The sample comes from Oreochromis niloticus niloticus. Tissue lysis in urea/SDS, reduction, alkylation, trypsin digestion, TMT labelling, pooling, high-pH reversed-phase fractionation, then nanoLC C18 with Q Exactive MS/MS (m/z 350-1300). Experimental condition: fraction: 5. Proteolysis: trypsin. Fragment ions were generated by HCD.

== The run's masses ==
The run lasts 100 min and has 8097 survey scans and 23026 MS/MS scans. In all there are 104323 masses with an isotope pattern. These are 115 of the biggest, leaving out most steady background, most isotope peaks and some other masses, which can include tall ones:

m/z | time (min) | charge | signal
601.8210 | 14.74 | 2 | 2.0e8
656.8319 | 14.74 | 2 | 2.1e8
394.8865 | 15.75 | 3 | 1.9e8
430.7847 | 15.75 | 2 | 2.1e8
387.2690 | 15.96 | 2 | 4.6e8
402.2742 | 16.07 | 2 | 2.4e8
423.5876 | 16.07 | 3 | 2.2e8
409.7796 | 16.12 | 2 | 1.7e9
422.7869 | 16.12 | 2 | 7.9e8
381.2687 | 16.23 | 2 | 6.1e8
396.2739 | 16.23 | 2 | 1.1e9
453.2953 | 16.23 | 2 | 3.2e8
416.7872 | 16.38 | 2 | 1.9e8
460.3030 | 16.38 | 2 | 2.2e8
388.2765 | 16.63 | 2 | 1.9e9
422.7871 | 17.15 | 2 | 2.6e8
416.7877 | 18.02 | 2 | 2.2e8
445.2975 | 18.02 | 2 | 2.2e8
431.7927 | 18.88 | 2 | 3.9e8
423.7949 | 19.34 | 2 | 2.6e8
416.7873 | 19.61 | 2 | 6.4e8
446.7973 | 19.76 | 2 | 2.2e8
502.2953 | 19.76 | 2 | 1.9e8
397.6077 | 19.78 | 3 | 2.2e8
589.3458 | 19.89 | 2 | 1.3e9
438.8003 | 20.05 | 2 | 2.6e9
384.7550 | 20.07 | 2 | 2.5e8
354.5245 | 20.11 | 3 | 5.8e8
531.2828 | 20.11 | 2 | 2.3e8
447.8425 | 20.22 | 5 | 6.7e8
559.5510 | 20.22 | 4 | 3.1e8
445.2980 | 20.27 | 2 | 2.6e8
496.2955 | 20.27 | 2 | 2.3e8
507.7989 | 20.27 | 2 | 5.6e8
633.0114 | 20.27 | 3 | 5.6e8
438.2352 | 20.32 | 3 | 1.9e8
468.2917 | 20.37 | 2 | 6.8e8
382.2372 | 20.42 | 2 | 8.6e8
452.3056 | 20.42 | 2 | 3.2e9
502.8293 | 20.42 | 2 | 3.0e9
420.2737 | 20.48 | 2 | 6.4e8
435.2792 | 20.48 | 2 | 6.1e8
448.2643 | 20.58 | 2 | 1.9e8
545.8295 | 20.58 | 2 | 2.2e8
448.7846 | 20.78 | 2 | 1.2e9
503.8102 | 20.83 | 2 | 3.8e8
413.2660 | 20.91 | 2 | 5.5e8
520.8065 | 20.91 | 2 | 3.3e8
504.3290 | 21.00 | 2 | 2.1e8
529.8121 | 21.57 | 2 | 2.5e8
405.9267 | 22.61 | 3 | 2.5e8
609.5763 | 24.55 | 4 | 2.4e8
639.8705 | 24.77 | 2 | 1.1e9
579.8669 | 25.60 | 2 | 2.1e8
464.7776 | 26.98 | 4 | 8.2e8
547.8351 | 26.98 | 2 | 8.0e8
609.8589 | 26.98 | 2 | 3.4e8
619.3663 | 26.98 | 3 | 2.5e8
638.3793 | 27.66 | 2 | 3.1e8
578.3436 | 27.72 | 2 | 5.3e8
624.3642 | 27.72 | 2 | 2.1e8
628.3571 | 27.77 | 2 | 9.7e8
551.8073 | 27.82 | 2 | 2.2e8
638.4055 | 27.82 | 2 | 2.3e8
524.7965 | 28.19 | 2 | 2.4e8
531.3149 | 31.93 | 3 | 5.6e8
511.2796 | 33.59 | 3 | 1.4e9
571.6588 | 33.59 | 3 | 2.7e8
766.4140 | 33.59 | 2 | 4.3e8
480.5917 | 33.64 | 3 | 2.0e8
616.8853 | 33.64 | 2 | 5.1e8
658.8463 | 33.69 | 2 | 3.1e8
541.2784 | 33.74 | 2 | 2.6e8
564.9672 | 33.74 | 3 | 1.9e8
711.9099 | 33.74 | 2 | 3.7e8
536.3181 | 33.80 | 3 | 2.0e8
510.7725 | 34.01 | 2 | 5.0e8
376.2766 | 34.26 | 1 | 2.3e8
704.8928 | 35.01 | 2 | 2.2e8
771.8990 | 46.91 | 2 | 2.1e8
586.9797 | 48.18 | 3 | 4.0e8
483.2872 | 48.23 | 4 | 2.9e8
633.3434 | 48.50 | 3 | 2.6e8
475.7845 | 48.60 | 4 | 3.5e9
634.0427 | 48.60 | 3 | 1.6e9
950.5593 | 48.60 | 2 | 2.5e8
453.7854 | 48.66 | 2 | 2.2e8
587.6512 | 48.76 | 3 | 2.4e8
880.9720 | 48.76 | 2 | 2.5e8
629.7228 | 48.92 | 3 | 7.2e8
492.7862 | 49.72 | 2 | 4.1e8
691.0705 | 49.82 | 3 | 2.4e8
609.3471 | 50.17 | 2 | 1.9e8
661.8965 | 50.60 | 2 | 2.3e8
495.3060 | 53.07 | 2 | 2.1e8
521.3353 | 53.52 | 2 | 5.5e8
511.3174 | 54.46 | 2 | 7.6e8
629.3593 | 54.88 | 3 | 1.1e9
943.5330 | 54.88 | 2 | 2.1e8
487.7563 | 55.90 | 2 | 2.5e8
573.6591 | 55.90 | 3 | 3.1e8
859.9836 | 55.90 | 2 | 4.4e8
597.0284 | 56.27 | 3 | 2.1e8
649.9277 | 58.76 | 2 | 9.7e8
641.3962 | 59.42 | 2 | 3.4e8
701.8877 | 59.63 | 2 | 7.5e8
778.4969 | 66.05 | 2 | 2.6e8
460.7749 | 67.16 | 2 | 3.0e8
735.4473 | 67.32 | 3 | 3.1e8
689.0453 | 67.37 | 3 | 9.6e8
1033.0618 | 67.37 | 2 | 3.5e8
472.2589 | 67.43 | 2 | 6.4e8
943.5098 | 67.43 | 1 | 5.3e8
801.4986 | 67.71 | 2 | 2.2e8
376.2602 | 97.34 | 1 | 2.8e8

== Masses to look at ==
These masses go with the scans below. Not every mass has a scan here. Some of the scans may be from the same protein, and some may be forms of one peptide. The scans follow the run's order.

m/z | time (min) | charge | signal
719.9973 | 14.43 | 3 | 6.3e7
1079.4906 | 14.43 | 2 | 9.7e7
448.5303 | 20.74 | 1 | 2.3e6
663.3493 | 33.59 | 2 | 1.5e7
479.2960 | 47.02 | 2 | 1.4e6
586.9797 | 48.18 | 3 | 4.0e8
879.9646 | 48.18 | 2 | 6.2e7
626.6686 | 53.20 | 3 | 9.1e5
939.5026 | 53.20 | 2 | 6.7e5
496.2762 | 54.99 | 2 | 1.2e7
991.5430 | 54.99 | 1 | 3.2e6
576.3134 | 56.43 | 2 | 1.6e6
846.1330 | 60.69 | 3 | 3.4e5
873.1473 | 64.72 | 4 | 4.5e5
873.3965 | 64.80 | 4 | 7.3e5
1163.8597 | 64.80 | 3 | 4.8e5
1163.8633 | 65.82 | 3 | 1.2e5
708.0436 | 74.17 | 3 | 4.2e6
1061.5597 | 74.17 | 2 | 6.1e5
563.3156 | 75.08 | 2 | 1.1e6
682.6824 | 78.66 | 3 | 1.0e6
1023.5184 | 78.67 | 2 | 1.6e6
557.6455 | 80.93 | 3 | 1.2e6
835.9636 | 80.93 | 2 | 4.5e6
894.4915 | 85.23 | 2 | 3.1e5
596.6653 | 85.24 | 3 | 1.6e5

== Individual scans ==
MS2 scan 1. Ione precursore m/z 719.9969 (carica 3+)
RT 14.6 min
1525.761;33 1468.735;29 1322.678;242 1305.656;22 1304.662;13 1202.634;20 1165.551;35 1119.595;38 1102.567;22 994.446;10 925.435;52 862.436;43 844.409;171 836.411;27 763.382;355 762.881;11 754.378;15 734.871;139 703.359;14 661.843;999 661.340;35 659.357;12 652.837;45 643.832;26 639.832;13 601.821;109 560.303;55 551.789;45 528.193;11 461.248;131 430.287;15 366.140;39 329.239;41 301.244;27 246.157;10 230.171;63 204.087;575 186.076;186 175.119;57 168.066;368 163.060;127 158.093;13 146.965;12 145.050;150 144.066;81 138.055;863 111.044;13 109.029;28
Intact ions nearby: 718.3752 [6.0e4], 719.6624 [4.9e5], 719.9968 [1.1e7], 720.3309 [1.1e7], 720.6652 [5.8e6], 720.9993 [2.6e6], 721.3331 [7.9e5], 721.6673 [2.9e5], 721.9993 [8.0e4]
Rank 1: (tmt)-VTN(HexNAc2Hex3Fuc1)DTNAR
Posterior probability: 0.90
Source protein: Myeloid-specific peroxidase (mpx, I3J6I9)
Identified fragments: Y1++ (661.843), ox HexNAc fragment (138.055), ox HexNAc (204.087), ox HexNAc-2H2O (168.066), Y2++ (763.382), Y1+ (1322.678), ox HexNAc-H2O (186.076), Y3++ (844.409), Y1+Fuc++ (734.871), y(4)+ (461.248), ox HexNAc fragment (144.066), cleaved tag (230.171), y(1)+ (175.119), Y0++ (560.303), Y4++ (925.435), b(1)+ (329.239), ox HexHexNAc (366.140), Y0+ (1119.595), Y2+ (1525.761), Y1+Fuc+ (1468.735), a(1)+ (301.244), Y2+Fuc++ (836.411), b(2)+ (430.287), y(1)-NH3+ (158.093), b(4)+ (659.357), ox Hex2HexNAc (528.193), y(2)+ (246.157)

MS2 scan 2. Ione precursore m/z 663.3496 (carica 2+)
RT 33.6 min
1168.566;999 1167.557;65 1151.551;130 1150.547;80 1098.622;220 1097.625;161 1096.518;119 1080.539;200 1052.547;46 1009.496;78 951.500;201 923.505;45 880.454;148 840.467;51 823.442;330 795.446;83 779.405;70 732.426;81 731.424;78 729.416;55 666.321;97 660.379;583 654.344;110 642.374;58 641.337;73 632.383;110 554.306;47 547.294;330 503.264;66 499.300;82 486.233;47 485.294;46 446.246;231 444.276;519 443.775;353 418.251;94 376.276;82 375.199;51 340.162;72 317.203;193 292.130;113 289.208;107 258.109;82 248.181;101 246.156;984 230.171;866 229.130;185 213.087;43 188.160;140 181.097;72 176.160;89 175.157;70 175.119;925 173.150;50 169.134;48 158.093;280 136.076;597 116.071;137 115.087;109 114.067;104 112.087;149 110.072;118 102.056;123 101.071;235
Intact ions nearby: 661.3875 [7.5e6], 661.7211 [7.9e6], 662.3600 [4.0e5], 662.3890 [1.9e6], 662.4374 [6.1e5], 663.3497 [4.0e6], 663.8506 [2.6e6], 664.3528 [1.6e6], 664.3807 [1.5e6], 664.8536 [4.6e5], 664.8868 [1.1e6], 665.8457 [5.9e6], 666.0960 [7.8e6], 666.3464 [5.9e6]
Rank 1: (tmt)-SETLYQEAR
Posterior probability: 0.99
Source protein: Myeloid-specific peroxidase (mpx, I3J6I9)
Identified fragments: y(2)+ (246.156), y(1)+ (175.119), cleaved tag (230.171), immonium Y (136.076), b(4)+ (660.379), b(3)+ (547.294), b(5)+ (823.442), y(1)-NH3+ (158.093), immonium Q (101.071), b(2)+ (446.246), b(6)+ (951.500), b(7)+ (1080.539), b(1)+ (317.203), y(2)-NH3+ (229.130), immonium R-NH3 (112.087), y(7)+ (880.454), immonium E (102.056), int YQ (292.130), a(4)+ (632.383), precursor-H2O++ (654.344), a(1)+ (289.208), y(5)+ (666.321), a(2)+ (418.251), a(5)+ (795.446), int QE (258.109), y(8)+ (1009.496), y(6)+ (779.405), b(4)-H2O+ (642.374), y(3)+ (375.199), y(4)-NH3+ (486.233), a(7)+ (1052.547), a(6)+ (923.505)

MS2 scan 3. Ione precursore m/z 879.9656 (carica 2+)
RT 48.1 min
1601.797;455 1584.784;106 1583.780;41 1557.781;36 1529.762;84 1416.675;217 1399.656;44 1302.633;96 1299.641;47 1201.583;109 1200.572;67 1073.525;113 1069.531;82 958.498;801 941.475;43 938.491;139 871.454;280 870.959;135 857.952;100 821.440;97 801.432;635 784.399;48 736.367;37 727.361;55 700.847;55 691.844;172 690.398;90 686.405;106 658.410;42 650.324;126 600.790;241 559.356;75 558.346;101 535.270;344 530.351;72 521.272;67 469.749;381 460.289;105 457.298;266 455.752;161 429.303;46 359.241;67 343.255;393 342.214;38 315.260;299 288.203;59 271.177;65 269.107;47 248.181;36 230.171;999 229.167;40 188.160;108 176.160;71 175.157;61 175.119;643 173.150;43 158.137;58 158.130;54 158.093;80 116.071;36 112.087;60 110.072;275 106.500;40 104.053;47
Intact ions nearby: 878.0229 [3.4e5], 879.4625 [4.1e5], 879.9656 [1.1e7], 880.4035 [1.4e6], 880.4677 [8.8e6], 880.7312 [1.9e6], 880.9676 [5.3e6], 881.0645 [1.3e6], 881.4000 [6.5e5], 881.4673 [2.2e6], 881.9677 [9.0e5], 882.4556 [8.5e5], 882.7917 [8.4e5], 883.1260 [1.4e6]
Rank 1: (tmt)-LNTQDHMMVTALR
Posterior probability: 0.99
Source protein: Myeloid-specific peroxidase (mpx, I3J6I9)
Identified fragments: cleaved tag (230.171), y(8)+ (958.498), y(1)+ (175.119), b(5)+ (801.432), b(1)+ (343.255), b(6)++ (469.749), b(7)++ (535.270), a(1)+ (315.260), precursor-NH3++ (871.454), immonium H (110.072), b(2)+ (457.298), b(8)++ (600.790), y(12)+ (1416.675), b(10)-H2O++ (691.844), b(6)+ (938.491), precursor-H2O++ (870.959), b(9)++ (650.324), y(9)+ (1073.525), y(10)+ (1201.583), b(4)+ (686.405), y(4)+ (460.289), b(3)+ (558.346), y(7)+ (821.440), y(11)+ (1302.633), y(6)+ (690.398), b(7)+ (1069.531), y(1)-NH3+ (158.093), y(5)+ (559.356), a(3)+ (530.351), b(8)+ (1200.572), y(3)+ (359.241), y(2)-NH3+ (271.177), immonium R-NH3 (112.087), y(2)+ (288.203), b(10)++ (700.847), b(11)-H2O++ (727.361), b(5)-NH3+ (784.399), immonium M (104.053), b(9)+ (1299.641), int HM (269.107), a(2)+ (429.303), y(12)-NH3+ (1399.656), y(8)-NH3+ (941.475), a(4)+ (658.410), y(3)-NH3+ (342.214), b(11)++ (736.367)

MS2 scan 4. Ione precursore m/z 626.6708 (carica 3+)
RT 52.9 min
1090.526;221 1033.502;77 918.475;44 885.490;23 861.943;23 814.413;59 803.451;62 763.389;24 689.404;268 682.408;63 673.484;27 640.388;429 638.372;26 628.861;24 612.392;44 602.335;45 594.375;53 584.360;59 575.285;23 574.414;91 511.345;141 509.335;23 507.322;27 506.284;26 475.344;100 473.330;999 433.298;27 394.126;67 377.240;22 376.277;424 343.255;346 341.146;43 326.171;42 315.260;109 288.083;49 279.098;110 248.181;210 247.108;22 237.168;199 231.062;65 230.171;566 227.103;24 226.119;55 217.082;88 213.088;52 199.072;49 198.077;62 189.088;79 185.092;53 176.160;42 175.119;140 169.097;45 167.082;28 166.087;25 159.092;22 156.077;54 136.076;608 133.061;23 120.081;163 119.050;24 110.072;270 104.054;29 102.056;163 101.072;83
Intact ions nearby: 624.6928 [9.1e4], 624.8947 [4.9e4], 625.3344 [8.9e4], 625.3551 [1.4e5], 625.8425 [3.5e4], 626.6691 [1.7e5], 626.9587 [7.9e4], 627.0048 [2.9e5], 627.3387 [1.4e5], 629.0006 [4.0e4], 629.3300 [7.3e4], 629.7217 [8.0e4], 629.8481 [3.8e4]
Rank 1: (tmt)-LPAEYDDGVSEPK(tmt)
Posterior probability: 0.99
Source protein: Myeloid-specific peroxidase (mpx, I3J6I9)
Identified fragments: y(2)+ (473.330), immonium Y (136.076), cleaved tag (230.171), b(4)+ (640.388), y(1)+ (376.277), b(1)+ (343.255), y(4)+ (689.404), b(8)+ (1090.526), y(2)++ (237.168), immonium E (102.056), b(3)+ (511.345), int YD (279.098), a(1)+ (315.260), int SE (217.082), int SE-CO (189.088), b(7)+ (1033.502), int YDD (394.126), int DD (231.062), b(5)+ (803.451), y(3)-H2O+ (584.360), int SE-H2O (199.072), int DDG (288.083), int PA (169.097), b(6)+ (918.475), a(4)+ (612.392), int EP (227.103)

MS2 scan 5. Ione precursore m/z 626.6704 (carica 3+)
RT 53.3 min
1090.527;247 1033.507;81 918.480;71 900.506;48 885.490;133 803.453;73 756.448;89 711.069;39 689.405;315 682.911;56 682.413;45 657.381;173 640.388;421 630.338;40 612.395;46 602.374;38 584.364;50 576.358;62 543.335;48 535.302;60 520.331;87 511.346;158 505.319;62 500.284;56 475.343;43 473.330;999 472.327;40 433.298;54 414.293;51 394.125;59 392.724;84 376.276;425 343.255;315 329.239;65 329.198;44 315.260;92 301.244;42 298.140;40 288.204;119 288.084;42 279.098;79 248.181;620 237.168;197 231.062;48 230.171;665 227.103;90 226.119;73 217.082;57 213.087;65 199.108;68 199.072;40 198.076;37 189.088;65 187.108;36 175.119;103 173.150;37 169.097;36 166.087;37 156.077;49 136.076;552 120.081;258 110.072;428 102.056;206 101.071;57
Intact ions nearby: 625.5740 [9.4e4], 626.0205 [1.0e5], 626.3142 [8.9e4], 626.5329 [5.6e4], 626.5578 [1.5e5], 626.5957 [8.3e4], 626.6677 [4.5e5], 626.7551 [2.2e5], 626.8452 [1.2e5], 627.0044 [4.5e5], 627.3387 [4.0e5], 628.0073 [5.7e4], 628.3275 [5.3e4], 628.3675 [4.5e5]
Same precursor as scan 4 and at about the same time. Recurring here: that scan's b(5)+, b(6)+, b(7)+, b(8)+, y(1)+, y(2)+, y(2)++ and y(4)+.
Rank 1: (tmt)-LPAEYDDGVSEPK(tmt)
Posterior probability: 0.99
Source protein: Myeloid-specific peroxidase (mpx, I3J6I9)
Identified fragments: y(2)+ (473.330), cleaved tag (230.171), immonium Y (136.076), y(1)+ (376.276), b(4)+ (640.388), y(4)+ (689.405), b(1)+ (343.255), b(8)+ (1090.527), immonium E (102.056), y(2)++ (237.168), b(3)+ (511.346), a(1)+ (315.260), int EP (227.103), b(7)+ (1033.507), int YD (279.098), b(5)+ (803.453), b(6)+ (918.480), int EP-CO (199.108), int SE-CO (189.088), int YDD (394.125), int SE (217.082), y(3)-H2O+ (584.364), int DD (231.062), a(4)+ (612.395), int DDG (288.084), int SE-H2O (199.072), int PAE (298.140), y(3)+ (602.374), int PA (169.097), int VS (187.108)

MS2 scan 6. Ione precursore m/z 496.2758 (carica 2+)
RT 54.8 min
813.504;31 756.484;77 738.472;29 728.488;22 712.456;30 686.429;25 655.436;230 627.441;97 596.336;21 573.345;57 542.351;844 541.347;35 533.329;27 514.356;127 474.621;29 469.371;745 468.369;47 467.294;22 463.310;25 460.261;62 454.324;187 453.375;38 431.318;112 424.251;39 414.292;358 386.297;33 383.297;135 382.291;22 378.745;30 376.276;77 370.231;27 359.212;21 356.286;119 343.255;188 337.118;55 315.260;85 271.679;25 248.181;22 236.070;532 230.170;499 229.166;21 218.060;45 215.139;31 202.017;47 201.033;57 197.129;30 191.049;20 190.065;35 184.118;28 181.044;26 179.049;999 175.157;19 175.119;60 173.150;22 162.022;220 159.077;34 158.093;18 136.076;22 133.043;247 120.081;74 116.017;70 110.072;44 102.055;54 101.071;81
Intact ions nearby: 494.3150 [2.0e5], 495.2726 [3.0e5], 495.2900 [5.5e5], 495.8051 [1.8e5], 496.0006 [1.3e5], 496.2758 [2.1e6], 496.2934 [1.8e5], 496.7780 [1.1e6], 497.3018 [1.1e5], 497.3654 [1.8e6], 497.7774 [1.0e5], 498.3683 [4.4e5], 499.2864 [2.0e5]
Rank 1: (tmt)-LAQITGC(cam)
Posterior probability: 0.99
Source protein: Myeloid-specific peroxidase (mpx, I3J6I9)
Identified fragments: y(1)+ (179.049), b(3)+ (542.351), y(2)+ (236.070), cleaved tag (230.170), b(2)+ (414.292), immonium C(cam) (133.043), b(4)+ (655.436), b(1)+ (343.255), a(3)+ (514.356), a(4)+ (627.441), a(1)+ (315.260), immonium Q (101.071), b(5)+ (756.484), y(3)+ (337.118), y(2)-H2O+ (218.060), int TG (159.077), a(2)+ (386.297), int IT (215.139), b(6)+ (813.504), int IT-H2O (197.129), b(5)-H2O+ (738.472), a(5)+ (728.488)

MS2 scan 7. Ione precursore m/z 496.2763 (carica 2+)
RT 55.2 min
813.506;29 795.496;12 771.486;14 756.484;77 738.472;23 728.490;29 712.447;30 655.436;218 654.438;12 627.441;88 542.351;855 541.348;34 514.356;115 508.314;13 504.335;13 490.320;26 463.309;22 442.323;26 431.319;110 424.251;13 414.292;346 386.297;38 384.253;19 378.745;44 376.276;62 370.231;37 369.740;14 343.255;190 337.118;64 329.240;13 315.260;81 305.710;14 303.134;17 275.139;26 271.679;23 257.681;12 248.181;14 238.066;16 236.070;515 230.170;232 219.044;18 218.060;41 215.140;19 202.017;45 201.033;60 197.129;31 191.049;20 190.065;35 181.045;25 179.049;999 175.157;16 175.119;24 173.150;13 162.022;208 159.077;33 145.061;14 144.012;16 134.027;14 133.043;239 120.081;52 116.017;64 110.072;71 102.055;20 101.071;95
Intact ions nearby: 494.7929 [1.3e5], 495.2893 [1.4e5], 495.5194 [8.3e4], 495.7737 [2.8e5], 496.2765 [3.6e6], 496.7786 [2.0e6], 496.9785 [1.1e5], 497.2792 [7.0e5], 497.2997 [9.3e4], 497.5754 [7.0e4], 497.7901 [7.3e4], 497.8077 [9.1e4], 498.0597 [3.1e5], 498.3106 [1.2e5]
Same precursor as scan 6 and at about the same time. Recurring here: scan 6's b(2)+, b(3)+, b(4)+, b(5)+, b(6)+, y(1)+, y(2)+ and y(3)+.
Rank 1: (tmt)-LAQITGC(cam)
Posterior probability: 0.99
Source protein: Myeloid-specific peroxidase (mpx, I3J6I9)
Identified fragments: y(1)+ (179.049), b(3)+ (542.351), y(2)+ (236.070), b(2)+ (414.292), immonium C(cam) (133.043), cleaved tag (230.170), b(4)+ (655.436), b(1)+ (343.255), a(3)+ (514.356), immonium Q (101.071), a(4)+ (627.441), a(1)+ (315.260), b(5)+ (756.484), y(3)+ (337.118), y(2)-H2O+ (218.060), a(2)+ (386.297), int TG (159.077), int IT-H2O (197.129), b(6)+ (813.506), a(5)+ (728.490), b(5)-H2O+ (738.472), int IT (215.140), b(6)-H2O+ (795.496)

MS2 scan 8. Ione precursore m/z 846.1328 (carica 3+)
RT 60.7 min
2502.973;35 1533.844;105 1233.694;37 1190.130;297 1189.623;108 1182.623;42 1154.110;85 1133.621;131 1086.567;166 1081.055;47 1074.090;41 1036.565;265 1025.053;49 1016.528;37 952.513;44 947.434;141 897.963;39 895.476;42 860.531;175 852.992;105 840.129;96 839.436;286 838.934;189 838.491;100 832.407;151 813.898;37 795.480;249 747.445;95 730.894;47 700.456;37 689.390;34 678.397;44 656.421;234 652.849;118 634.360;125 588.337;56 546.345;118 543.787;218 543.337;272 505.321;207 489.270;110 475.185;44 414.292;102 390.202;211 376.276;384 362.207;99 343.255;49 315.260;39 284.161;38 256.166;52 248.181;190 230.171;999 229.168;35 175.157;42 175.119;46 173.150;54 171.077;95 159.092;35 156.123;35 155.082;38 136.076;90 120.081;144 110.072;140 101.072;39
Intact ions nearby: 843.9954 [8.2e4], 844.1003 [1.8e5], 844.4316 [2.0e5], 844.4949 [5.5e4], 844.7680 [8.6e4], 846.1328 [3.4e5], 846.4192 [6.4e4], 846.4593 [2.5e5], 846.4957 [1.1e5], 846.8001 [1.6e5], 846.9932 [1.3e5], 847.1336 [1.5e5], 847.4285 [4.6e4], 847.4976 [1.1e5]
Rank 1: (tmt)-C(cam)VVEDDK(tmt)VGTDILEEK(tmt)
Posterior probability: 0.99
Source protein: Elongation factor 1-beta (EEF1B2, I3KM89)
Identified fragments: cleaved tag (230.171), y(1)+ (376.276), b(11)++ M+1 (839.436), y(10)++ (795.480), b(1)+ (390.202), y(2)+ (505.321), b(11)++ (838.934), y(5)+ (860.531), b(5)+ (832.407), b(6)+ (947.434), y(8)+ (1133.621), y(3)+ (634.360), b(7)++ (652.849), b(2)+ (489.270), y(11)++ (852.992), a(1)+ (362.207), precursor-H2O+++ (840.129), y(4)+ (747.445), b(3)+ (588.337), b(9)++ (730.894), b(15)++ (1081.055), b(12)++ (895.476), y(15)++ (1074.090), b(14)++ (1016.528)

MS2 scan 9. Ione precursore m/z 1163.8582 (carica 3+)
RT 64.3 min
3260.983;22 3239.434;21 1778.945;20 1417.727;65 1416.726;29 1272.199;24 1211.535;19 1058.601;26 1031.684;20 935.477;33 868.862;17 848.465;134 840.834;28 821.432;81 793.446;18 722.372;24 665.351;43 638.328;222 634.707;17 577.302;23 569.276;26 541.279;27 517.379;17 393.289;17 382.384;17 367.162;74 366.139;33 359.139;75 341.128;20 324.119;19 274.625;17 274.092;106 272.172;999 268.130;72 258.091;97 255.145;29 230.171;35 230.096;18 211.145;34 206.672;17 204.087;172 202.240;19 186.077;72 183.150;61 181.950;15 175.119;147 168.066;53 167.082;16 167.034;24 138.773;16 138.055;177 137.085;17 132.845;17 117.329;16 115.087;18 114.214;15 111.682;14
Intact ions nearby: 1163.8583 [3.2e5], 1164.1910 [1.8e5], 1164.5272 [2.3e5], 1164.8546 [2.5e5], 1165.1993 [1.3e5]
Rank 1: (tmt)-SFSNGVNC(cam)DESC(cam)EQTEPC(cam)TPIPLPPGDPR
Posterior probability: 0.90
Source protein: Myeloid-specific peroxidase (mpx, I3J6I9)
Identified fragments: y(2)+ (272.172), y(6)+ (638.328), y(1)+ (175.119), y(8)+ (848.465), int PC(cam) (258.091), b(6)+ (821.432), int PC(cam)T (359.139), int PPGD (367.162), int PI-CO (183.150), b(4)+ (665.351), cleaved tag (230.171), int PI (211.145), b(7)+ (935.477), y(13)+ (1416.726), y(2)-NH3+ (255.145), y(5)+ (541.279), int PC(cam)TPI (569.276), y(10)+ (1058.601), b(5)+ (722.372), int PLPPGD (577.302), int PC(cam)T-H2O (341.128), a(6)+ (793.446), int PC(cam)-CO (230.096)

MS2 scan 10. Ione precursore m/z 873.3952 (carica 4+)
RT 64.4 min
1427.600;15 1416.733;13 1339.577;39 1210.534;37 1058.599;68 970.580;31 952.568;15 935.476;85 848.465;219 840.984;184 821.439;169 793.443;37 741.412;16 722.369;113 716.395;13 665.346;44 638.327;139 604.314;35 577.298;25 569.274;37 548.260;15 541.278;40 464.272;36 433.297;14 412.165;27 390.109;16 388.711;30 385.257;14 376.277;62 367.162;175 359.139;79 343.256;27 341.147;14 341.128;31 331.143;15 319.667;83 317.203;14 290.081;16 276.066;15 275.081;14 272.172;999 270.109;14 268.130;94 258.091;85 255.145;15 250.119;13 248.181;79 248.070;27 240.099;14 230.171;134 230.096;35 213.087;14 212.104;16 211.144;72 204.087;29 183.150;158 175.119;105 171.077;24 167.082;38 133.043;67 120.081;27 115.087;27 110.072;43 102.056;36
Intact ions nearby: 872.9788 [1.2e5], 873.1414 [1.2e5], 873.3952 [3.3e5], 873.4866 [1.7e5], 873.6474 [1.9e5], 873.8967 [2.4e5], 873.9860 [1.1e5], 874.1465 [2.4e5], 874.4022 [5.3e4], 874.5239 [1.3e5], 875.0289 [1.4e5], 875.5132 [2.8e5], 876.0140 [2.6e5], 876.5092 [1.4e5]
Rank 1: (tmt)-SFSNGVNC(cam)DESC(cam)EQTEPC(cam)TPIPLPPGDPR with an M+1 precursor
Posterior probability: 0.95
Source protein: Myeloid-specific peroxidase (mpx, I3J6I9)
Identified fragments: y(2)+ (272.172), y(8)+ (848.465), int PPGD (367.162), b(6)+ (821.439), int PI-CO (183.150), y(6)+ (638.327), cleaved tag (230.171), b(5)+ (722.369), y(1)+ (175.119), b(7)+ (935.476), int PC(cam) (258.091), y(6)++ (319.667), int PC(cam)T (359.139), int PI (211.144), y(10)+ (1058.599), immonium C(cam) (133.043), b(4)+ (665.346), y(5)+ (541.278), b(10)+ (1339.577), a(6)+ (793.443), int PC(cam)TPI (569.274), b(9)+ (1210.534), immonium E (102.056), b(2)+ (464.272), int PC(cam)-CO (230.096), int PC(cam)T-H2O (341.128), immonium F (120.081), int SC(cam) (248.070), int PLPPGD (577.298), int NC(cam)D (390.109), int C(cam)E (290.081), y(2)-NH3+ (255.145), int C(cam)D (276.066), int PGD (270.109), int DP (213.087), b(1)+ (317.203), int NC(cam) (275.081), y(13)+ (1416.733)

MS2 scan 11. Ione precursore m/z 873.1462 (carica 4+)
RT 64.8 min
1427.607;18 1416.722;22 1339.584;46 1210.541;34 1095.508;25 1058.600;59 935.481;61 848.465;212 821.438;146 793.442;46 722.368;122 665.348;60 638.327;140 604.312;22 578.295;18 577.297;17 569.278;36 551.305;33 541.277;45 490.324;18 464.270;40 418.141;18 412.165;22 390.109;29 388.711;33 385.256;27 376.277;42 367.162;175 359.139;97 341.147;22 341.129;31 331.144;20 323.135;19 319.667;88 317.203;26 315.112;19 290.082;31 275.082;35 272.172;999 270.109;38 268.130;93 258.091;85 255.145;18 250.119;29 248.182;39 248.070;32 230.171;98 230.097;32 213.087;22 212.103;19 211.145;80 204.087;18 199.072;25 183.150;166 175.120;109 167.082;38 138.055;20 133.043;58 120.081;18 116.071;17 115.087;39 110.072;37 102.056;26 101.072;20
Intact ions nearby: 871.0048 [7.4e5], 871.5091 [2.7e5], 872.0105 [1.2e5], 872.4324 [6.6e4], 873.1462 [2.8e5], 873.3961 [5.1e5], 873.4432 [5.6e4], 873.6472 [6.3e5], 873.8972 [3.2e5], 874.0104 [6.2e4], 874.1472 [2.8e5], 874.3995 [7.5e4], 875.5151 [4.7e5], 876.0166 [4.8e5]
Same neutral mass as scan 9, at another charge. Recurring here: scan 9's b(7)+, y(1)+, y(2)+, y(5)+, y(6)+, y(8)+, y(10)+ and y(13)+.
Rank 1: (tmt)-SFSNGVNC(cam)DESC(cam)EQTEPC(cam)TPIPLPPGDPR
Posterior probability: 0.99
Source protein: Myeloid-specific peroxidase (mpx, I3J6I9)
Identified fragments: y(2)+ (272.172), y(8)+ (848.465), int PPGD (367.162), int PI-CO (183.150), b(6)+ (821.438), y(6)+ (638.327), b(5)+ (722.368), y(1)+ (175.120), cleaved tag (230.171), int PC(cam)T (359.139), y(6)++ (319.667), int PC(cam) (258.091), int PI (211.145), b(7)+ (935.481), b(4)+ (665.348), y(10)+ (1058.600), immonium C(cam) (133.043), b(10)+ (1339.584), a(6)+ (793.442), y(5)+ (541.277), b(2)+ (464.270), int PGD (270.109), int PC(cam)TPI (569.278), int NC(cam) (275.082), b(9)+ (1210.541), b(3)+ (551.305), int SC(cam) (248.070), int PC(cam)-CO (230.097), int C(cam)E (290.082), int PC(cam)T-H2O (341.129), int NC(cam)D (390.109), immonium E (102.056), b(1)+ (317.203), b(8)+ (1095.508), int DP (213.087), y(13)+ (1416.722), immonium Q (101.072), y(2)-NH3+ (255.145), immonium F (120.081), int C(cam)EQ (418.141), int PLPPGD (577.297)

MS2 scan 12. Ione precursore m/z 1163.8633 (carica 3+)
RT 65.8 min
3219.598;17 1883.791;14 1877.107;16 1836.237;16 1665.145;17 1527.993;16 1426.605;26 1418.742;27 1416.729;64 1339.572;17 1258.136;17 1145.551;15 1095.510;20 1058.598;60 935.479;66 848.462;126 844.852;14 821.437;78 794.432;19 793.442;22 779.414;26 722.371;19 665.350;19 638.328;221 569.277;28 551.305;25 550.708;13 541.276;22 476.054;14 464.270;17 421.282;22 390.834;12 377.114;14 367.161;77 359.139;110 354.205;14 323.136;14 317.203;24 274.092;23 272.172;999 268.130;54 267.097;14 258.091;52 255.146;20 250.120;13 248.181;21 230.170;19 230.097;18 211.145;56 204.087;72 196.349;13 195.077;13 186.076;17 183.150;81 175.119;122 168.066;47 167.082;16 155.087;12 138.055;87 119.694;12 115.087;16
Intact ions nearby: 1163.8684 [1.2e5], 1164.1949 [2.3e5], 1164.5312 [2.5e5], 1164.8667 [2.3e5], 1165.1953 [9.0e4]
Same neutral mass as scan 11, in a different charge state. The peaks in common include that scan's b(10)+, y(1)+, y(2)+, y(5)+, y(6)+, y(8)+, y(10)+ and y(13)+.
Rank 1: (tmt)-SFSNGVNC(cam)DESC(cam)EQTEPC(cam)TPIPLPPGDPR
Posterior probability: 0.99
Source protein: Myeloid-specific peroxidase (mpx, I3J6I9)
Identified fragments: y(2)+ (272.172), y(6)+ (638.328), y(8)+ (848.462), y(1)+ (175.119), int PC(cam)T (359.139), int PI-CO (183.150), b(6)+ (821.437), int PPGD (367.161), b(7)+ (935.479), y(13)+ (1416.729), y(10)+ (1058.598), int PI (211.145), int PC(cam) (258.091), int PC(cam)TPI (569.277), b(11)+ (1426.605), b(3)+ (551.305), b(1)+ (317.203), a(6)+ (793.442), int PIPL (421.282), y(5)+ (541.276), b(8)+ (1095.510), y(2)-NH3+ (255.146), b(4)+ (665.350), b(5)+ (722.371), cleaved tag (230.170), int PC(cam)-CO (230.097), b(10)+ (1339.572), b(2)+ (464.270), int ESC(cam) (377.114)

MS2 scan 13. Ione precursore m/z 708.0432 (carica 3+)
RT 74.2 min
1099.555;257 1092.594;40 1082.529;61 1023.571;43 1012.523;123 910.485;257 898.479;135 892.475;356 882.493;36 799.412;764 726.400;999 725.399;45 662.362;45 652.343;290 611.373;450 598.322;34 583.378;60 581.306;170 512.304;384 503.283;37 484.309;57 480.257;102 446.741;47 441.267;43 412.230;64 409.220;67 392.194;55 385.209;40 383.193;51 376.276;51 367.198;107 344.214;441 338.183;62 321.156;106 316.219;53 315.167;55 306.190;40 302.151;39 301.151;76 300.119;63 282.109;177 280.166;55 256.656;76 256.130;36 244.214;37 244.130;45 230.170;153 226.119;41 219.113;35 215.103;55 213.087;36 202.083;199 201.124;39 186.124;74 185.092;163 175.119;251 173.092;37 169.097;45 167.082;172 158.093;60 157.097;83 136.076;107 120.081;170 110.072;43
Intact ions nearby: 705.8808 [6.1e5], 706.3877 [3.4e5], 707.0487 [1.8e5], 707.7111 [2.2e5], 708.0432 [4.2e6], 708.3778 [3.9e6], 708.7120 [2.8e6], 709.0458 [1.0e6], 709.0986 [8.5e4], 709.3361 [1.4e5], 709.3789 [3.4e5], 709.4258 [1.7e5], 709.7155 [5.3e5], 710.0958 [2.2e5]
Rank 1: (tmt)-NPAVDPSISNVFATAAYR
Posterior probability: 0.99
Source protein: Myeloid-specific peroxidase (mpx, I3J6I9)
Identified fragments: b(5)+ (726.400), y(7)+ (799.412), b(4)+ (611.373), b(1)+ (344.214), b(3)+ (512.304), b(7)-H2O+ (892.475), y(6)+ (652.343), b(7)+ (910.485), y(10)+ (1099.555), y(1)+ (175.119), int SN (202.083), int DPS-H2O (282.109), int PS-H2O (167.082), immonium F (120.081), y(5)+ (581.306), int PS (185.092), cleaved tag (230.170), y(8)+ (898.479), y(9)+ (1012.523), immonium Y (136.076), y(2)-NH3+ (321.156), y(4)+ (480.257), int PS-CO (157.097), int SNV (301.151), y(3)+ (409.220), int DPS (300.119), y(2)+ (338.183), y(10)-NH3+ (1082.529), a(4)+ (583.378), y(1)-NH3+ (158.093), a(3)+ (484.309), int ISN (315.167), int VD (215.103), y(3)-NH3+ (392.194), a(1)+ (316.219), int PAVD (383.193), int ATA (244.130), int PA (169.097), b(2)+ (441.267), b(8)+ (1023.571), int ATA-H2O (226.119), b(9)-H2O+ (1092.594), int PSIS (385.209), int SI (201.124), int AT (173.092), int DP (213.087), a(7)+ (882.493), int FA (219.113), int PSISNV (598.322)

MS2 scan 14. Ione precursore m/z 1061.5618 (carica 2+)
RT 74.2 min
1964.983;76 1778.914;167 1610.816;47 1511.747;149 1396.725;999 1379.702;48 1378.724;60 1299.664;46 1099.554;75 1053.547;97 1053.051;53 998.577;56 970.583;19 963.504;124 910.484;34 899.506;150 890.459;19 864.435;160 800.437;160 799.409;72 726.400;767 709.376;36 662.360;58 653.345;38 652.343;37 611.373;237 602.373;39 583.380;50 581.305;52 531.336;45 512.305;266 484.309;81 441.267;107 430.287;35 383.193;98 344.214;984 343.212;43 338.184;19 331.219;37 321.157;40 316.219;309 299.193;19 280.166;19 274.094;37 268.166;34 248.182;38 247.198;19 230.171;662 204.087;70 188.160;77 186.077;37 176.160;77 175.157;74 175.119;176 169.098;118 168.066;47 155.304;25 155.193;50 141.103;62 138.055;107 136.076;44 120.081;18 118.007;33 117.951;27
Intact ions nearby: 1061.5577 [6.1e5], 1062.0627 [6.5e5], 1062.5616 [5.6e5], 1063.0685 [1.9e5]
The same neutral mass as scan 13, in a different charge state and at about the same time. The peaks in common include scan 13's b(5)+, b(7)+, y(1)+, y(2)+, y(5)+, y(6)+, y(7)+ and y(10)+.
Rank 1: (tmt)-NPAVDPSISNVFATAAYR
Posterior probability: 0.99
Source protein: Myeloid-specific peroxidase (mpx, I3J6I9)
Identified fragments: y(13)+ (1396.725), b(1)+ (344.214), b(5)+ (726.400), cleaved tag (230.171), a(1)+ (316.219), b(3)+ (512.305), b(4)+ (611.373), y(1)+ (175.119), y(17)+ (1778.914), y(14)+ (1511.747), int PA (169.098), b(2)+ (441.267), int PAVD (383.193), precursor-NH3++ M+1 (1053.547), a(3)+ (484.309), y(10)+ (1099.554), y(7)+ (799.409), int PA-CO (141.103), y(13)-H2O+ (1378.724), precursor-NH3++ (1053.051), y(5)+ (581.305), a(4)+ (583.380), y(13)-NH3+ (1379.702), y(15)+ (1610.816), y(12)+ (1299.664), immonium Y (136.076), y(2)-NH3+ (321.157), y(6)+ (652.343), b(5)-NH3+ (709.376), b(7)+ (910.484), int PAV (268.166), y(2)+ (338.184), immonium F (120.081)

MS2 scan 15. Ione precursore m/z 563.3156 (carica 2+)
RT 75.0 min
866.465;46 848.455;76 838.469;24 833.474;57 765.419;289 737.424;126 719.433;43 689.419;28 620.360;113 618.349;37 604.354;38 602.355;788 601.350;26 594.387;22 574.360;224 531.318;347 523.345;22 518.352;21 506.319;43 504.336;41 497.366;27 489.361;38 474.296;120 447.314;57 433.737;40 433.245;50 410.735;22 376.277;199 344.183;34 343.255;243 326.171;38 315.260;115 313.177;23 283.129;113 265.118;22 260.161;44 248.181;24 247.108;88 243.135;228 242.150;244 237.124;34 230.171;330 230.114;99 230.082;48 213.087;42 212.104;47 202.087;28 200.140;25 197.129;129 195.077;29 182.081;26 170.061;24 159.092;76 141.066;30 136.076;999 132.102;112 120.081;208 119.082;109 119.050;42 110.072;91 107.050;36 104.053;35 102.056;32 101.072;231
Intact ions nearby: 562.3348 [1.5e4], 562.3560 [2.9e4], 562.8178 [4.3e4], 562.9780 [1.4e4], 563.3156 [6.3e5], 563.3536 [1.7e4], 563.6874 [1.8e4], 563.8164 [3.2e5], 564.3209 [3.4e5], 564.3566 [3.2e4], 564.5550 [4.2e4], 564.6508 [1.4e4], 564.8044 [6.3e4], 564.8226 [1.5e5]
Rank 1: (tmt)-IMGAYTQL
Posterior probability: 0.99
Source protein: Myeloid-specific peroxidase (mpx, I3J6I9)
Identified fragments: immonium Y (136.076), b(4)+ (602.355), b(3)+ (531.318), cleaved tag (230.171), b(5)+ (765.419), y(2)-H2O+ (242.150), b(1)+ (343.255), immonium Q (101.072), y(2)-NH3+ (243.135), a(4)+ (574.360), a(5)+ (737.424), b(2)+ (474.296), a(1)+ (315.260), y(1)+ (132.102), int TQ (230.114), int YT-H2O (247.108), b(6)-H2O+ (848.455), int TQ-H2O (212.104), b(6)+ (866.465), y(2)+ (260.161), immonium M (104.053), y(3)-NH3+ (344.183), int YT-CO (237.124), a(6)+ (838.469), int YT (265.118)

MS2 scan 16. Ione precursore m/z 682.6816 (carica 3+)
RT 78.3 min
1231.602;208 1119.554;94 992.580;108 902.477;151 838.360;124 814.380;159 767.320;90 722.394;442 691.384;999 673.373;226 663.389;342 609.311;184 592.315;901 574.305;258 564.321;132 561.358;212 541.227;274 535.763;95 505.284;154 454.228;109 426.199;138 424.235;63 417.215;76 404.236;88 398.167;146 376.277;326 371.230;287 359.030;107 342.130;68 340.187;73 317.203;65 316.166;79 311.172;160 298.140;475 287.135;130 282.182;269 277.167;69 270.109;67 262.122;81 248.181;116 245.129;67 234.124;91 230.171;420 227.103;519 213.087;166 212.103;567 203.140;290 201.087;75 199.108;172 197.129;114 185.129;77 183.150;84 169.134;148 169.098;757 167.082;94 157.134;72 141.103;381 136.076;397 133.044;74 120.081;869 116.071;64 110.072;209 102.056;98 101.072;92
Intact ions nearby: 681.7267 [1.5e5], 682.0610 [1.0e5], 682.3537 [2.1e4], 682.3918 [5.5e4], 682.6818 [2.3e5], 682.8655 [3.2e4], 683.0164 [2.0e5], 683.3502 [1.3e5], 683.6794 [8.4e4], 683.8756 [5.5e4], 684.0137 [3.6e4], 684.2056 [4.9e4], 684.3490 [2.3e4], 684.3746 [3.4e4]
Rank 1: (tmt)-SSTSVPNVDDPEAFPALA
Posterior probability: 0.99
Source protein: SERPINE1 mRNA binding protein 1a (SERBP1, A0A669B3P5)
Identified fragments: b(5)+ (691.384), b(4)+ (592.315), immonium F (120.081), int PEA (298.140), cleaved tag (230.171), a(5)+ (663.389), y(2)+ (203.140), y(4)+ (371.230), int PNVDD (541.227), int PAL (282.182), b(4)-H2O+ (574.305), b(5)-H2O+ (673.373), b(10)+ (1231.602), int VPN (311.172), b(3)+ (505.284), b(7)+ (902.477), int PNVD (426.199), a(4)+ (564.321), immonium E (102.056), b(2)+ (404.236), int AFP (316.166), y(2)-H2O+ (185.129), int DPE (342.130), b(1)+ (317.203)

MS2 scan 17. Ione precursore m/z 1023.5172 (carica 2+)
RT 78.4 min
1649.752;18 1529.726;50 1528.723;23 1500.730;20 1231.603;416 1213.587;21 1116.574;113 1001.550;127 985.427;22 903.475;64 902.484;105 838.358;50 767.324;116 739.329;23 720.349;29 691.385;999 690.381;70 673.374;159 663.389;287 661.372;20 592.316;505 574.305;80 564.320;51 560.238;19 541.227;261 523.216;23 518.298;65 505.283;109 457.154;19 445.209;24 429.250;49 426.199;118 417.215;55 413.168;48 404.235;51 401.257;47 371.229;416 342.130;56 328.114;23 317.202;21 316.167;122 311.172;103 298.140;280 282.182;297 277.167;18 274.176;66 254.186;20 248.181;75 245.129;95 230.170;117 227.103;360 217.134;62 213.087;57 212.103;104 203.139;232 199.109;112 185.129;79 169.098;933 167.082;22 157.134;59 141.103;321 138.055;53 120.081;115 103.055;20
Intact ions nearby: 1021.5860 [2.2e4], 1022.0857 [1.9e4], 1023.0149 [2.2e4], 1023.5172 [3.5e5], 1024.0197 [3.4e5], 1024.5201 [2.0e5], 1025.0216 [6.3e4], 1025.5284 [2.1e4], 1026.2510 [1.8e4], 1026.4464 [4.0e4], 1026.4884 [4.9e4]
The same neutral mass as scan 16, in a different charge state and at about the same time. The peaks in common include that scan's b(2)+, b(3)+, b(4)+, b(5)+, b(7)+, b(10)+, y(2)+ and y(4)+.
Rank 1: (tmt)-SSTSVPNVDDPEAFPALA
Posterior probability: 0.99
Source protein: SERPINE1 mRNA binding protein 1a (SERBP1, A0A669B3P5)
Identified fragments: b(5)+ (691.385), int PA (169.098), b(4)+ (592.316), y(4)+ (371.229), b(10)+ (1231.603), int PE (227.103), int PA-CO (141.103), int PAL (282.182), a(5)+ (663.389), int PEA (298.140), int PNVDD (541.227), y(2)+ (203.139), b(5)-H2O+ (673.374), b(8)+ (1001.550), int AFP (316.167), int PNVD (426.199), cleaved tag (230.170), immonium F (120.081), b(9)+ (1116.574), int PE-CO (199.109), b(3)+ (505.283), b(7)+ (902.484), int PN (212.103), int VPN (311.172), int FP (245.129), b(4)-H2O+ (574.305), y(2)-H2O+ (185.129), y(3)+ (274.176), y(5)+ (518.298), int FP-CO (217.134), int DP (213.087), int DPE (342.130), a(4)+ (564.320), b(2)+ (404.235), int FPAL (429.250), int DPEA (413.168), int PEAF (445.209), int DDP (328.114), b(13)+ (1528.723), b(10)-H2O+ (1213.587), b(1)+ (317.202), int DDPE (457.154)

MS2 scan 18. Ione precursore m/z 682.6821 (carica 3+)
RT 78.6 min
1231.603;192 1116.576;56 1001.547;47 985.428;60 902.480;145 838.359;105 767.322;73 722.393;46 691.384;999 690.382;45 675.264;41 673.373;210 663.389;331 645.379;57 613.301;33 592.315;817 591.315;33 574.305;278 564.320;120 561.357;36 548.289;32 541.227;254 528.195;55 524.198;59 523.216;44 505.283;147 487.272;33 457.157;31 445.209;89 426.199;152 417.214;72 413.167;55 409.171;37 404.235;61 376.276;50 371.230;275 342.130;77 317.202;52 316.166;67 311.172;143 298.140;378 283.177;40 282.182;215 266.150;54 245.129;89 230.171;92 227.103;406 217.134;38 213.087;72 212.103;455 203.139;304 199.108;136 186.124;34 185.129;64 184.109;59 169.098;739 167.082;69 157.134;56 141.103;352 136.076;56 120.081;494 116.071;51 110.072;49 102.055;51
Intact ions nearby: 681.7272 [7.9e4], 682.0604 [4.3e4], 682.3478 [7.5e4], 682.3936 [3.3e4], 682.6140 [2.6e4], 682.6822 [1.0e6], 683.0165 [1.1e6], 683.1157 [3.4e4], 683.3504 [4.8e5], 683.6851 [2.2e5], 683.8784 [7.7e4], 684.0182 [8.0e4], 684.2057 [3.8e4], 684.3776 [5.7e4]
Same precursor as scan 16 and at about the same time. Recurring here: that scan's b(2)+, b(3)+, b(4)+, b(5)+, b(7)+, b(10)+, y(2)+ and y(4)+.
Rank 1: (tmt)-SSTSVPNVDDPEAFPALA
Posterior probability: 0.99
Source protein: SERPINE1 mRNA binding protein 1a (SERBP1, A0A669B3P5)
Identified fragments: b(5)+ (691.384), b(4)+ (592.315), int PA (169.098), immonium F (120.081), int PN (212.103), int PE (227.103), int PEA (298.140), int PA-CO (141.103), a(5)+ (663.389), y(2)+ (203.139), b(4)-H2O+ (574.305), y(4)+ (371.230), int PNVDD (541.227), int PAL (282.182), b(5)-H2O+ (673.373), b(10)+ (1231.603), int PNVD (426.199), b(3)+ (505.283), b(7)+ (902.480), int VPN (311.172), int PE-CO (199.108), a(4)+ (564.320), cleaved tag (230.171), int PEAF (445.209), int FP (245.129), int DPE (342.130), int DP (213.087), int AFP (316.166), y(2)-H2O+ (185.129), b(2)+ (404.235), int PN-CO (184.109), b(9)+ (1116.576), int DPEA (413.167), b(1)+ (317.202), immonium E (102.055), b(8)+ (1001.547), int FP-CO (217.134), int PEAFPA (613.301), b(3)-H2O+ (487.272), int DDPE (457.157)

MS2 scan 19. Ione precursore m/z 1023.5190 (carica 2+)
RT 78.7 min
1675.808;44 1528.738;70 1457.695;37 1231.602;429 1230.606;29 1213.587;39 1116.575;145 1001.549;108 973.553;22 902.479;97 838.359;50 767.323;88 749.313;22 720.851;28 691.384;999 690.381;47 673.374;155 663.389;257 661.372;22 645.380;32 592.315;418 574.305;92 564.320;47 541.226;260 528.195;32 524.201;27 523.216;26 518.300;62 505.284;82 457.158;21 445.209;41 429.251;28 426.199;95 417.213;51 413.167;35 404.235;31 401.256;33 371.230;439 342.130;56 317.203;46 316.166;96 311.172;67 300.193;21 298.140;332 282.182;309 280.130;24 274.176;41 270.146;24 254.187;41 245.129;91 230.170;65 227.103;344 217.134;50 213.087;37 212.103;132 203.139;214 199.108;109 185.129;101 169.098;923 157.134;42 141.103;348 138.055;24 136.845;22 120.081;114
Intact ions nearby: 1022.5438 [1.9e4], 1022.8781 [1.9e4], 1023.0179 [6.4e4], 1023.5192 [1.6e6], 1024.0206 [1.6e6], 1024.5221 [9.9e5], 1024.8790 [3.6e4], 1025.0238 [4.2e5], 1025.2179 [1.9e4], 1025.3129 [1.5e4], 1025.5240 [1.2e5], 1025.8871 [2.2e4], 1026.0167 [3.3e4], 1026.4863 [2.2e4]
The same neutral mass as scan 16, in a different charge state and at about the same time. The peaks in common include scan 16's b(2)+, b(3)+, b(4)+, b(5)+, b(7)+, b(10)+, y(2)+ and y(4)+.
Rank 1: (tmt)-SSTSVPNVDDPEAFPALA
Posterior probability: 0.99
Source protein: SERPINE1 mRNA binding protein 1a (SERBP1, A0A669B3P5)
Identified fragments: b(5)+ (691.384), int PA (169.098), y(4)+ (371.230), b(10)+ (1231.602), b(4)+ (592.315), int PA-CO (141.103), int PE (227.103), int PEA (298.140), int PAL (282.182), int PNVDD (541.226), a(5)+ (663.389), y(2)+ (203.139), b(5)-H2O+ (673.374), b(9)+ (1116.575), int PN (212.103), immonium F (120.081), int PE-CO (199.108), b(8)+ (1001.549), y(2)-H2O+ (185.129), b(7)+ (902.479), int AFP (316.166), int PNVD (426.199), b(4)-H2O+ (574.305), int FP (245.129), b(3)+ (505.284), b(13)+ (1528.738), int VPN (311.172), cleaved tag (230.170), y(5)+ (518.300), int DPE (342.130), int FP-CO (217.134), a(4)+ (564.320), b(1)+ (317.203), b(14)+ (1675.808), y(3)+ (274.176), int PEAF (445.209), b(10)-H2O+ (1213.587), b(12)+ (1457.695), int DP (213.087), int DPEA (413.167), b(2)+ (404.235), int FPAL (429.251), int PEA-H2O (280.130), a(8)+ (973.553), int DDPE (457.158)

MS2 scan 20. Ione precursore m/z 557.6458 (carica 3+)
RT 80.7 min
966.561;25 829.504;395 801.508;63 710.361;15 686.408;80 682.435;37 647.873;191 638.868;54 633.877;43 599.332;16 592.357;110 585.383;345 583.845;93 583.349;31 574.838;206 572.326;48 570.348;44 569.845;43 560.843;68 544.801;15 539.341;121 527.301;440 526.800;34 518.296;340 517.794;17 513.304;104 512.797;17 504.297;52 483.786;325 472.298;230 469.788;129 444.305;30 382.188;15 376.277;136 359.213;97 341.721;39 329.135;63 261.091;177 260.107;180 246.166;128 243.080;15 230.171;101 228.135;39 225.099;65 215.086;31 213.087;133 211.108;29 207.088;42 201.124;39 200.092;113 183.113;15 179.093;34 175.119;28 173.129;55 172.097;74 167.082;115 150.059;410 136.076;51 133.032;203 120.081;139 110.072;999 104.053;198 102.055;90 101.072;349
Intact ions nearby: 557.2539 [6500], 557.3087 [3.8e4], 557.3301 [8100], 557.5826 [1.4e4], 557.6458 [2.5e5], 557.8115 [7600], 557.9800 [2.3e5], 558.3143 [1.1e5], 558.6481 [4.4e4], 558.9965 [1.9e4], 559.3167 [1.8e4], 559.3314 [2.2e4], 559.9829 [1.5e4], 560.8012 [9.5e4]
Rank 1: (tmt)-ELLPFHSLQVQM
Posterior probability: 0.99
Source protein: Myeloid-specific peroxidase (mpx, I3J6I9)
Identified fragments: immonium H (110.072), b(7)++ (527.301), y(1)+ (150.059), b(5)+ (829.504), immonium Q (101.072), b(3)+ (585.383), b(7)-H2O++ (518.296), b(6)++ (483.786), b(2)+ (472.298), b(8)-H2O++ (574.838), immonium M (104.053), b(9)++ (647.873), y(2)-H2O+ (260.107), y(2)-NH3+ (261.091), immonium F (120.081), cleaved tag (230.171), b(1)+ (359.213), b(8)++ (583.845), immonium E (102.055), int HS (225.099), a(5)+ (801.508), int SL-CO (173.129), b(9)-H2O++ (638.868), int HS-H2O (207.088), int QV (228.135), int SL (201.124), b(4)+ (682.435), a(2)+ (444.305), b(6)+ (966.561), int PFHSLQ (710.361), int SL-H2O (183.113), int PFH (382.188)

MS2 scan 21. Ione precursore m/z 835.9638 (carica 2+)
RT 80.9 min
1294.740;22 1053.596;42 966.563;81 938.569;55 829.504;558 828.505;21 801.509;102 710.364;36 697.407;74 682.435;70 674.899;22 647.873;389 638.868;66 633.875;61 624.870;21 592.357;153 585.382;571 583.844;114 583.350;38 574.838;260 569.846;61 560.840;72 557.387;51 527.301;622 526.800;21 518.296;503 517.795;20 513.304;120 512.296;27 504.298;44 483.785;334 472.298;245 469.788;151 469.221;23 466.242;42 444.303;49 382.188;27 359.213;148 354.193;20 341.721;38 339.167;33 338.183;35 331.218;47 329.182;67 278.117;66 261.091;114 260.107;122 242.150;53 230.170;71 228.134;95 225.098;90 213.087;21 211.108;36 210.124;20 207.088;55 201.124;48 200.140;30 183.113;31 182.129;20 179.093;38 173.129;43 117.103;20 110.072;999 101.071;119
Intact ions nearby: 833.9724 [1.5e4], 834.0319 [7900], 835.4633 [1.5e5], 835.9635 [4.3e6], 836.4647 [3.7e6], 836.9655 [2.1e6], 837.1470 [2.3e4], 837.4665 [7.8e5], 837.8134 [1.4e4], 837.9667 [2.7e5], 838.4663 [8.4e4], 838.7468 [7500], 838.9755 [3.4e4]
The same neutral mass as scan 20, in a different charge state and at about the same time. Shared peaks include that scan's b(3)+, b(4)+, b(5)+, b(6)+, b(6)++, b(7)++, b(8)++ and b(9)++.
Rank 1: (tmt)-ELLPFHSLQVQM
Posterior probability: 0.99
Source protein: Myeloid-specific peroxidase (mpx, I3J6I9)
Identified fragments: immonium H (110.072), b(7)++ (527.301), b(3)+ (585.382), b(5)+ (829.504), b(7)-H2O++ (518.296), b(9)++ (647.873), b(6)++ (483.785), b(8)-H2O++ (574.838), b(2)+ (472.298), b(1)+ (359.213), y(2)-H2O+ (260.107), immonium Q (101.071), y(2)-NH3+ (261.091), b(8)++ (583.844), a(5)+ (801.509), int QV (228.134), int HS (225.098), b(6)+ (966.563), b(10)++ (697.407), cleaved tag (230.170), b(4)+ (682.435), int SLQ (329.182), b(9)-H2O++ (638.868), y(2)+ (278.117), int HS-H2O (207.088), a(6)+ (938.569), int LQ (242.150), a(3)+ (557.387), a(2)+ (444.303), int SL (201.124), a(1)+ (331.218), int SL-CO (173.129), b(7)+ (1053.596), int HSLQ (466.242), int PFHSLQ (710.364), int HSL (338.183), int SL-H2O (183.113), int QV-CO (200.140), int PFH (382.188), int PFHS (469.221), b(9)+ (1294.740)

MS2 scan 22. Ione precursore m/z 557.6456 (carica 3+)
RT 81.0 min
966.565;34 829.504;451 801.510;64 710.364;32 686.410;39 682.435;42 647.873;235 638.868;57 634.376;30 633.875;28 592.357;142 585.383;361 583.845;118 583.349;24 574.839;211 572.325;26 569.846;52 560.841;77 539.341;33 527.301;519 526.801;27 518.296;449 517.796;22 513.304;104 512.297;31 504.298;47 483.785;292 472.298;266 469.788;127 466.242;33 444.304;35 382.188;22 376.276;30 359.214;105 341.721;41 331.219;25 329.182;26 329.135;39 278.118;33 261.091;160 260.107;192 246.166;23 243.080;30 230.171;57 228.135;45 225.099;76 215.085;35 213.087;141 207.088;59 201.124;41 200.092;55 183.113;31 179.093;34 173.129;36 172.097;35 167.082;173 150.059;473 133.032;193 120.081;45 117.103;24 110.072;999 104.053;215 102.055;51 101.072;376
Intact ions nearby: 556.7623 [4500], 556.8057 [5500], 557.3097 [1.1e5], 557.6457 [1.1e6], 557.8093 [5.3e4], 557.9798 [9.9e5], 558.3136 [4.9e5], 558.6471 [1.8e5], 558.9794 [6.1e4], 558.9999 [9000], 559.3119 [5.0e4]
Same precursor as scan 20 and at about the same time. Shared peaks include that scan's b(4)+, b(5)+, b(6)+, b(6)++, b(7)++, b(8)++, b(9)++ and y(1)+.
Rank 1: (tmt)-ELLPFHSLQVQM
Posterior probability: 0.99
Source protein: Myeloid-specific peroxidase (mpx, I3J6I9)
Identified fragments: immonium H (110.072), b(7)++ (527.301), y(1)+ (150.059), b(5)+ (829.504), b(7)-H2O++ (518.296), immonium Q (101.072), b(3)+ (585.383), b(6)++ (483.785), b(2)+ (472.298), b(9)++ (647.873), immonium M (104.053), b(8)-H2O++ (574.839), y(2)-H2O+ (260.107), y(2)-NH3+ (261.091), b(8)++ (583.845), b(1)+ (359.214), int HS (225.099), a(5)+ (801.510), int HS-H2O (207.088), b(9)-H2O++ (638.868), cleaved tag (230.171), immonium E (102.055), int QV (228.135), immonium F (120.081), b(4)+ (682.435), int SL (201.124), int SL-CO (173.129), a(2)+ (444.304), b(6)+ (966.565), y(2)+ (278.118), int HSLQ (466.242), int PFHSLQ (710.364), int SL-H2O (183.113), int SLQ (329.182), a(1)+ (331.219), int PFH (382.188)

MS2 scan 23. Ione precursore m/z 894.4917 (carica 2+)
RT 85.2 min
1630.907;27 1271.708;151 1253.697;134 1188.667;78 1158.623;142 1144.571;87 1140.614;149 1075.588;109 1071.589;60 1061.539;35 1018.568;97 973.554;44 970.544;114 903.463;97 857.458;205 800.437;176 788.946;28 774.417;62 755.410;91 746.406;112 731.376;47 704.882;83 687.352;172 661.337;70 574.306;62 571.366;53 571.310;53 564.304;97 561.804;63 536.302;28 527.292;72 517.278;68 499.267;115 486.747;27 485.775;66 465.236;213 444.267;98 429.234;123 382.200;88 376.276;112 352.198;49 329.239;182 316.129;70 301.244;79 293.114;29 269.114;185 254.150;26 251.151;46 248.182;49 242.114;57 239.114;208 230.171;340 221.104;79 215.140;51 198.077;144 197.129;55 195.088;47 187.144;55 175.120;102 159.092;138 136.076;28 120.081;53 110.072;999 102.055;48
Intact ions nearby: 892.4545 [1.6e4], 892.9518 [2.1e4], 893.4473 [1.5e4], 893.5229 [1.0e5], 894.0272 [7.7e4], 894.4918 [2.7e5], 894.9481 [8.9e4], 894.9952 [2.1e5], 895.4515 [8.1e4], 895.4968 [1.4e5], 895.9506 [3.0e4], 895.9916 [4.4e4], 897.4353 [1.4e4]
Rank 1: (tmt)-VDENIGLTSLHTLF
Posterior probability: 0.99
Source protein: Myeloid-specific peroxidase (mpx, I3J6I9)
Identified fragments: immonium H (110.072), cleaved tag (230.171), int HT (239.114), b(6)+ (857.458), b(1)+ (329.239), b(5)+ (800.437), b(4)+ (687.352), b(10)+ (1271.708), b(9)-H2O+ (1140.614), b(9)+ (1158.623), b(10)-H2O+ (1253.697), y(4)-H2O+ (499.267), b(7)+ (970.544), b(12)-H2O++ (746.406), b(2)+ (444.267), b(12)++ (755.410), b(11)++ (704.882), a(1)+ (301.244), int HT-H2O (221.104), y(4)+ (517.278), y(9)-H2O++ (485.775), b(8)+ (1071.589), int LT-CO (187.144), int LT-H2O (197.129), immonium F (120.081), int LT (215.140), int LHT (352.198), immonium E (102.055), int LH (251.151)

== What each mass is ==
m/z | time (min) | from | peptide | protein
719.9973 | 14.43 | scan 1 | (tmt)-VTN(HexNAc2Hex3Fuc1)DTNAR | mpx
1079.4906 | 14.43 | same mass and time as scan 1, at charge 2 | (tmt)-VTN(HexNAc2Hex3Fuc1)DTNAR | mpx
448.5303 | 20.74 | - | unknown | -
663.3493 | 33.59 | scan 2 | (tmt)-SETLYQEAR | mpx
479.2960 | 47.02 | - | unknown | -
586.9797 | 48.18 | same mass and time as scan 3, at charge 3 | (tmt)-LNTQDHMMVTALR | mpx
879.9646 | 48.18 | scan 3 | (tmt)-LNTQDHMMVTALR | mpx
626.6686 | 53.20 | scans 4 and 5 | (tmt)-LPAEYDDGVSEPK(tmt) | mpx
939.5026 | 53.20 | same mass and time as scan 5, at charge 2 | (tmt)-LPAEYDDGVSEPK(tmt) | mpx
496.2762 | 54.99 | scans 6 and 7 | (tmt)-LAQITGC(cam) | mpx
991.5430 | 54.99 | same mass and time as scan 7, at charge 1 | (tmt)-LAQITGC(cam) | mpx
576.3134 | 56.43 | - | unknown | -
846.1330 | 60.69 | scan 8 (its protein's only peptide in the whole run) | (tmt)-C(cam)VVEDDK(tmt)VGTDILEEK(tmt) | EEF1B2 (rests on one peptide)
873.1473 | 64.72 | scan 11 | (tmt)-SFSNGVNC(cam)DESC(cam)EQTEPC(cam)TPIPLPPGDPR | mpx
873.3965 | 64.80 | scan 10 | (tmt)-SFSNGVNC(cam)DESC(cam)EQTEPC(cam)TPIPLPPGDPR with an M+1 precursor | mpx
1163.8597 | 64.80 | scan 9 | (tmt)-SFSNGVNC(cam)DESC(cam)EQTEPC(cam)TPIPLPPGDPR | mpx
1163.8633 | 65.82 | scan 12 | (tmt)-SFSNGVNC(cam)DESC(cam)EQTEPC(cam)TPIPLPPGDPR | mpx
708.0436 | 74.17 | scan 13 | (tmt)-NPAVDPSISNVFATAAYR | mpx
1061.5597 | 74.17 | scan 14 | (tmt)-NPAVDPSISNVFATAAYR | mpx
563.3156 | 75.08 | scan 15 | (tmt)-IMGAYTQL | mpx
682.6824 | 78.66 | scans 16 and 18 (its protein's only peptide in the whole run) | (tmt)-SSTSVPNVDDPEAFPALA | SERBP1 (rests on one peptide)
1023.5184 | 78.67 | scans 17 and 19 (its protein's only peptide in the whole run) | (tmt)-SSTSVPNVDDPEAFPALA | SERBP1 (rests on one peptide)
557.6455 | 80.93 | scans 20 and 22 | (tmt)-ELLPFHSLQVQM | mpx
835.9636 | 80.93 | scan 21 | (tmt)-ELLPFHSLQVQM | mpx
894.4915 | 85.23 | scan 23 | (tmt)-VDENIGLTSLHTLF | mpx
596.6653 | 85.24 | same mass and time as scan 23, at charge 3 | (tmt)-VDENIGLTSLHTLF | mpx

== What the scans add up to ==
- Scans 1, 2, 3, 4, 5, 6, 7, 9, 10, 11, 12, 13, 14, 15, 20, 21, 22 and 23: 10 peptides of Myeloid-specific peroxidase (mpx, I3J6I9). These scans cover residues 125-131, 175-187, 250-278, 358-369, 376-383, 395-408, 428-436, 438-445, 472-489 and 547-559 of its 810 residues.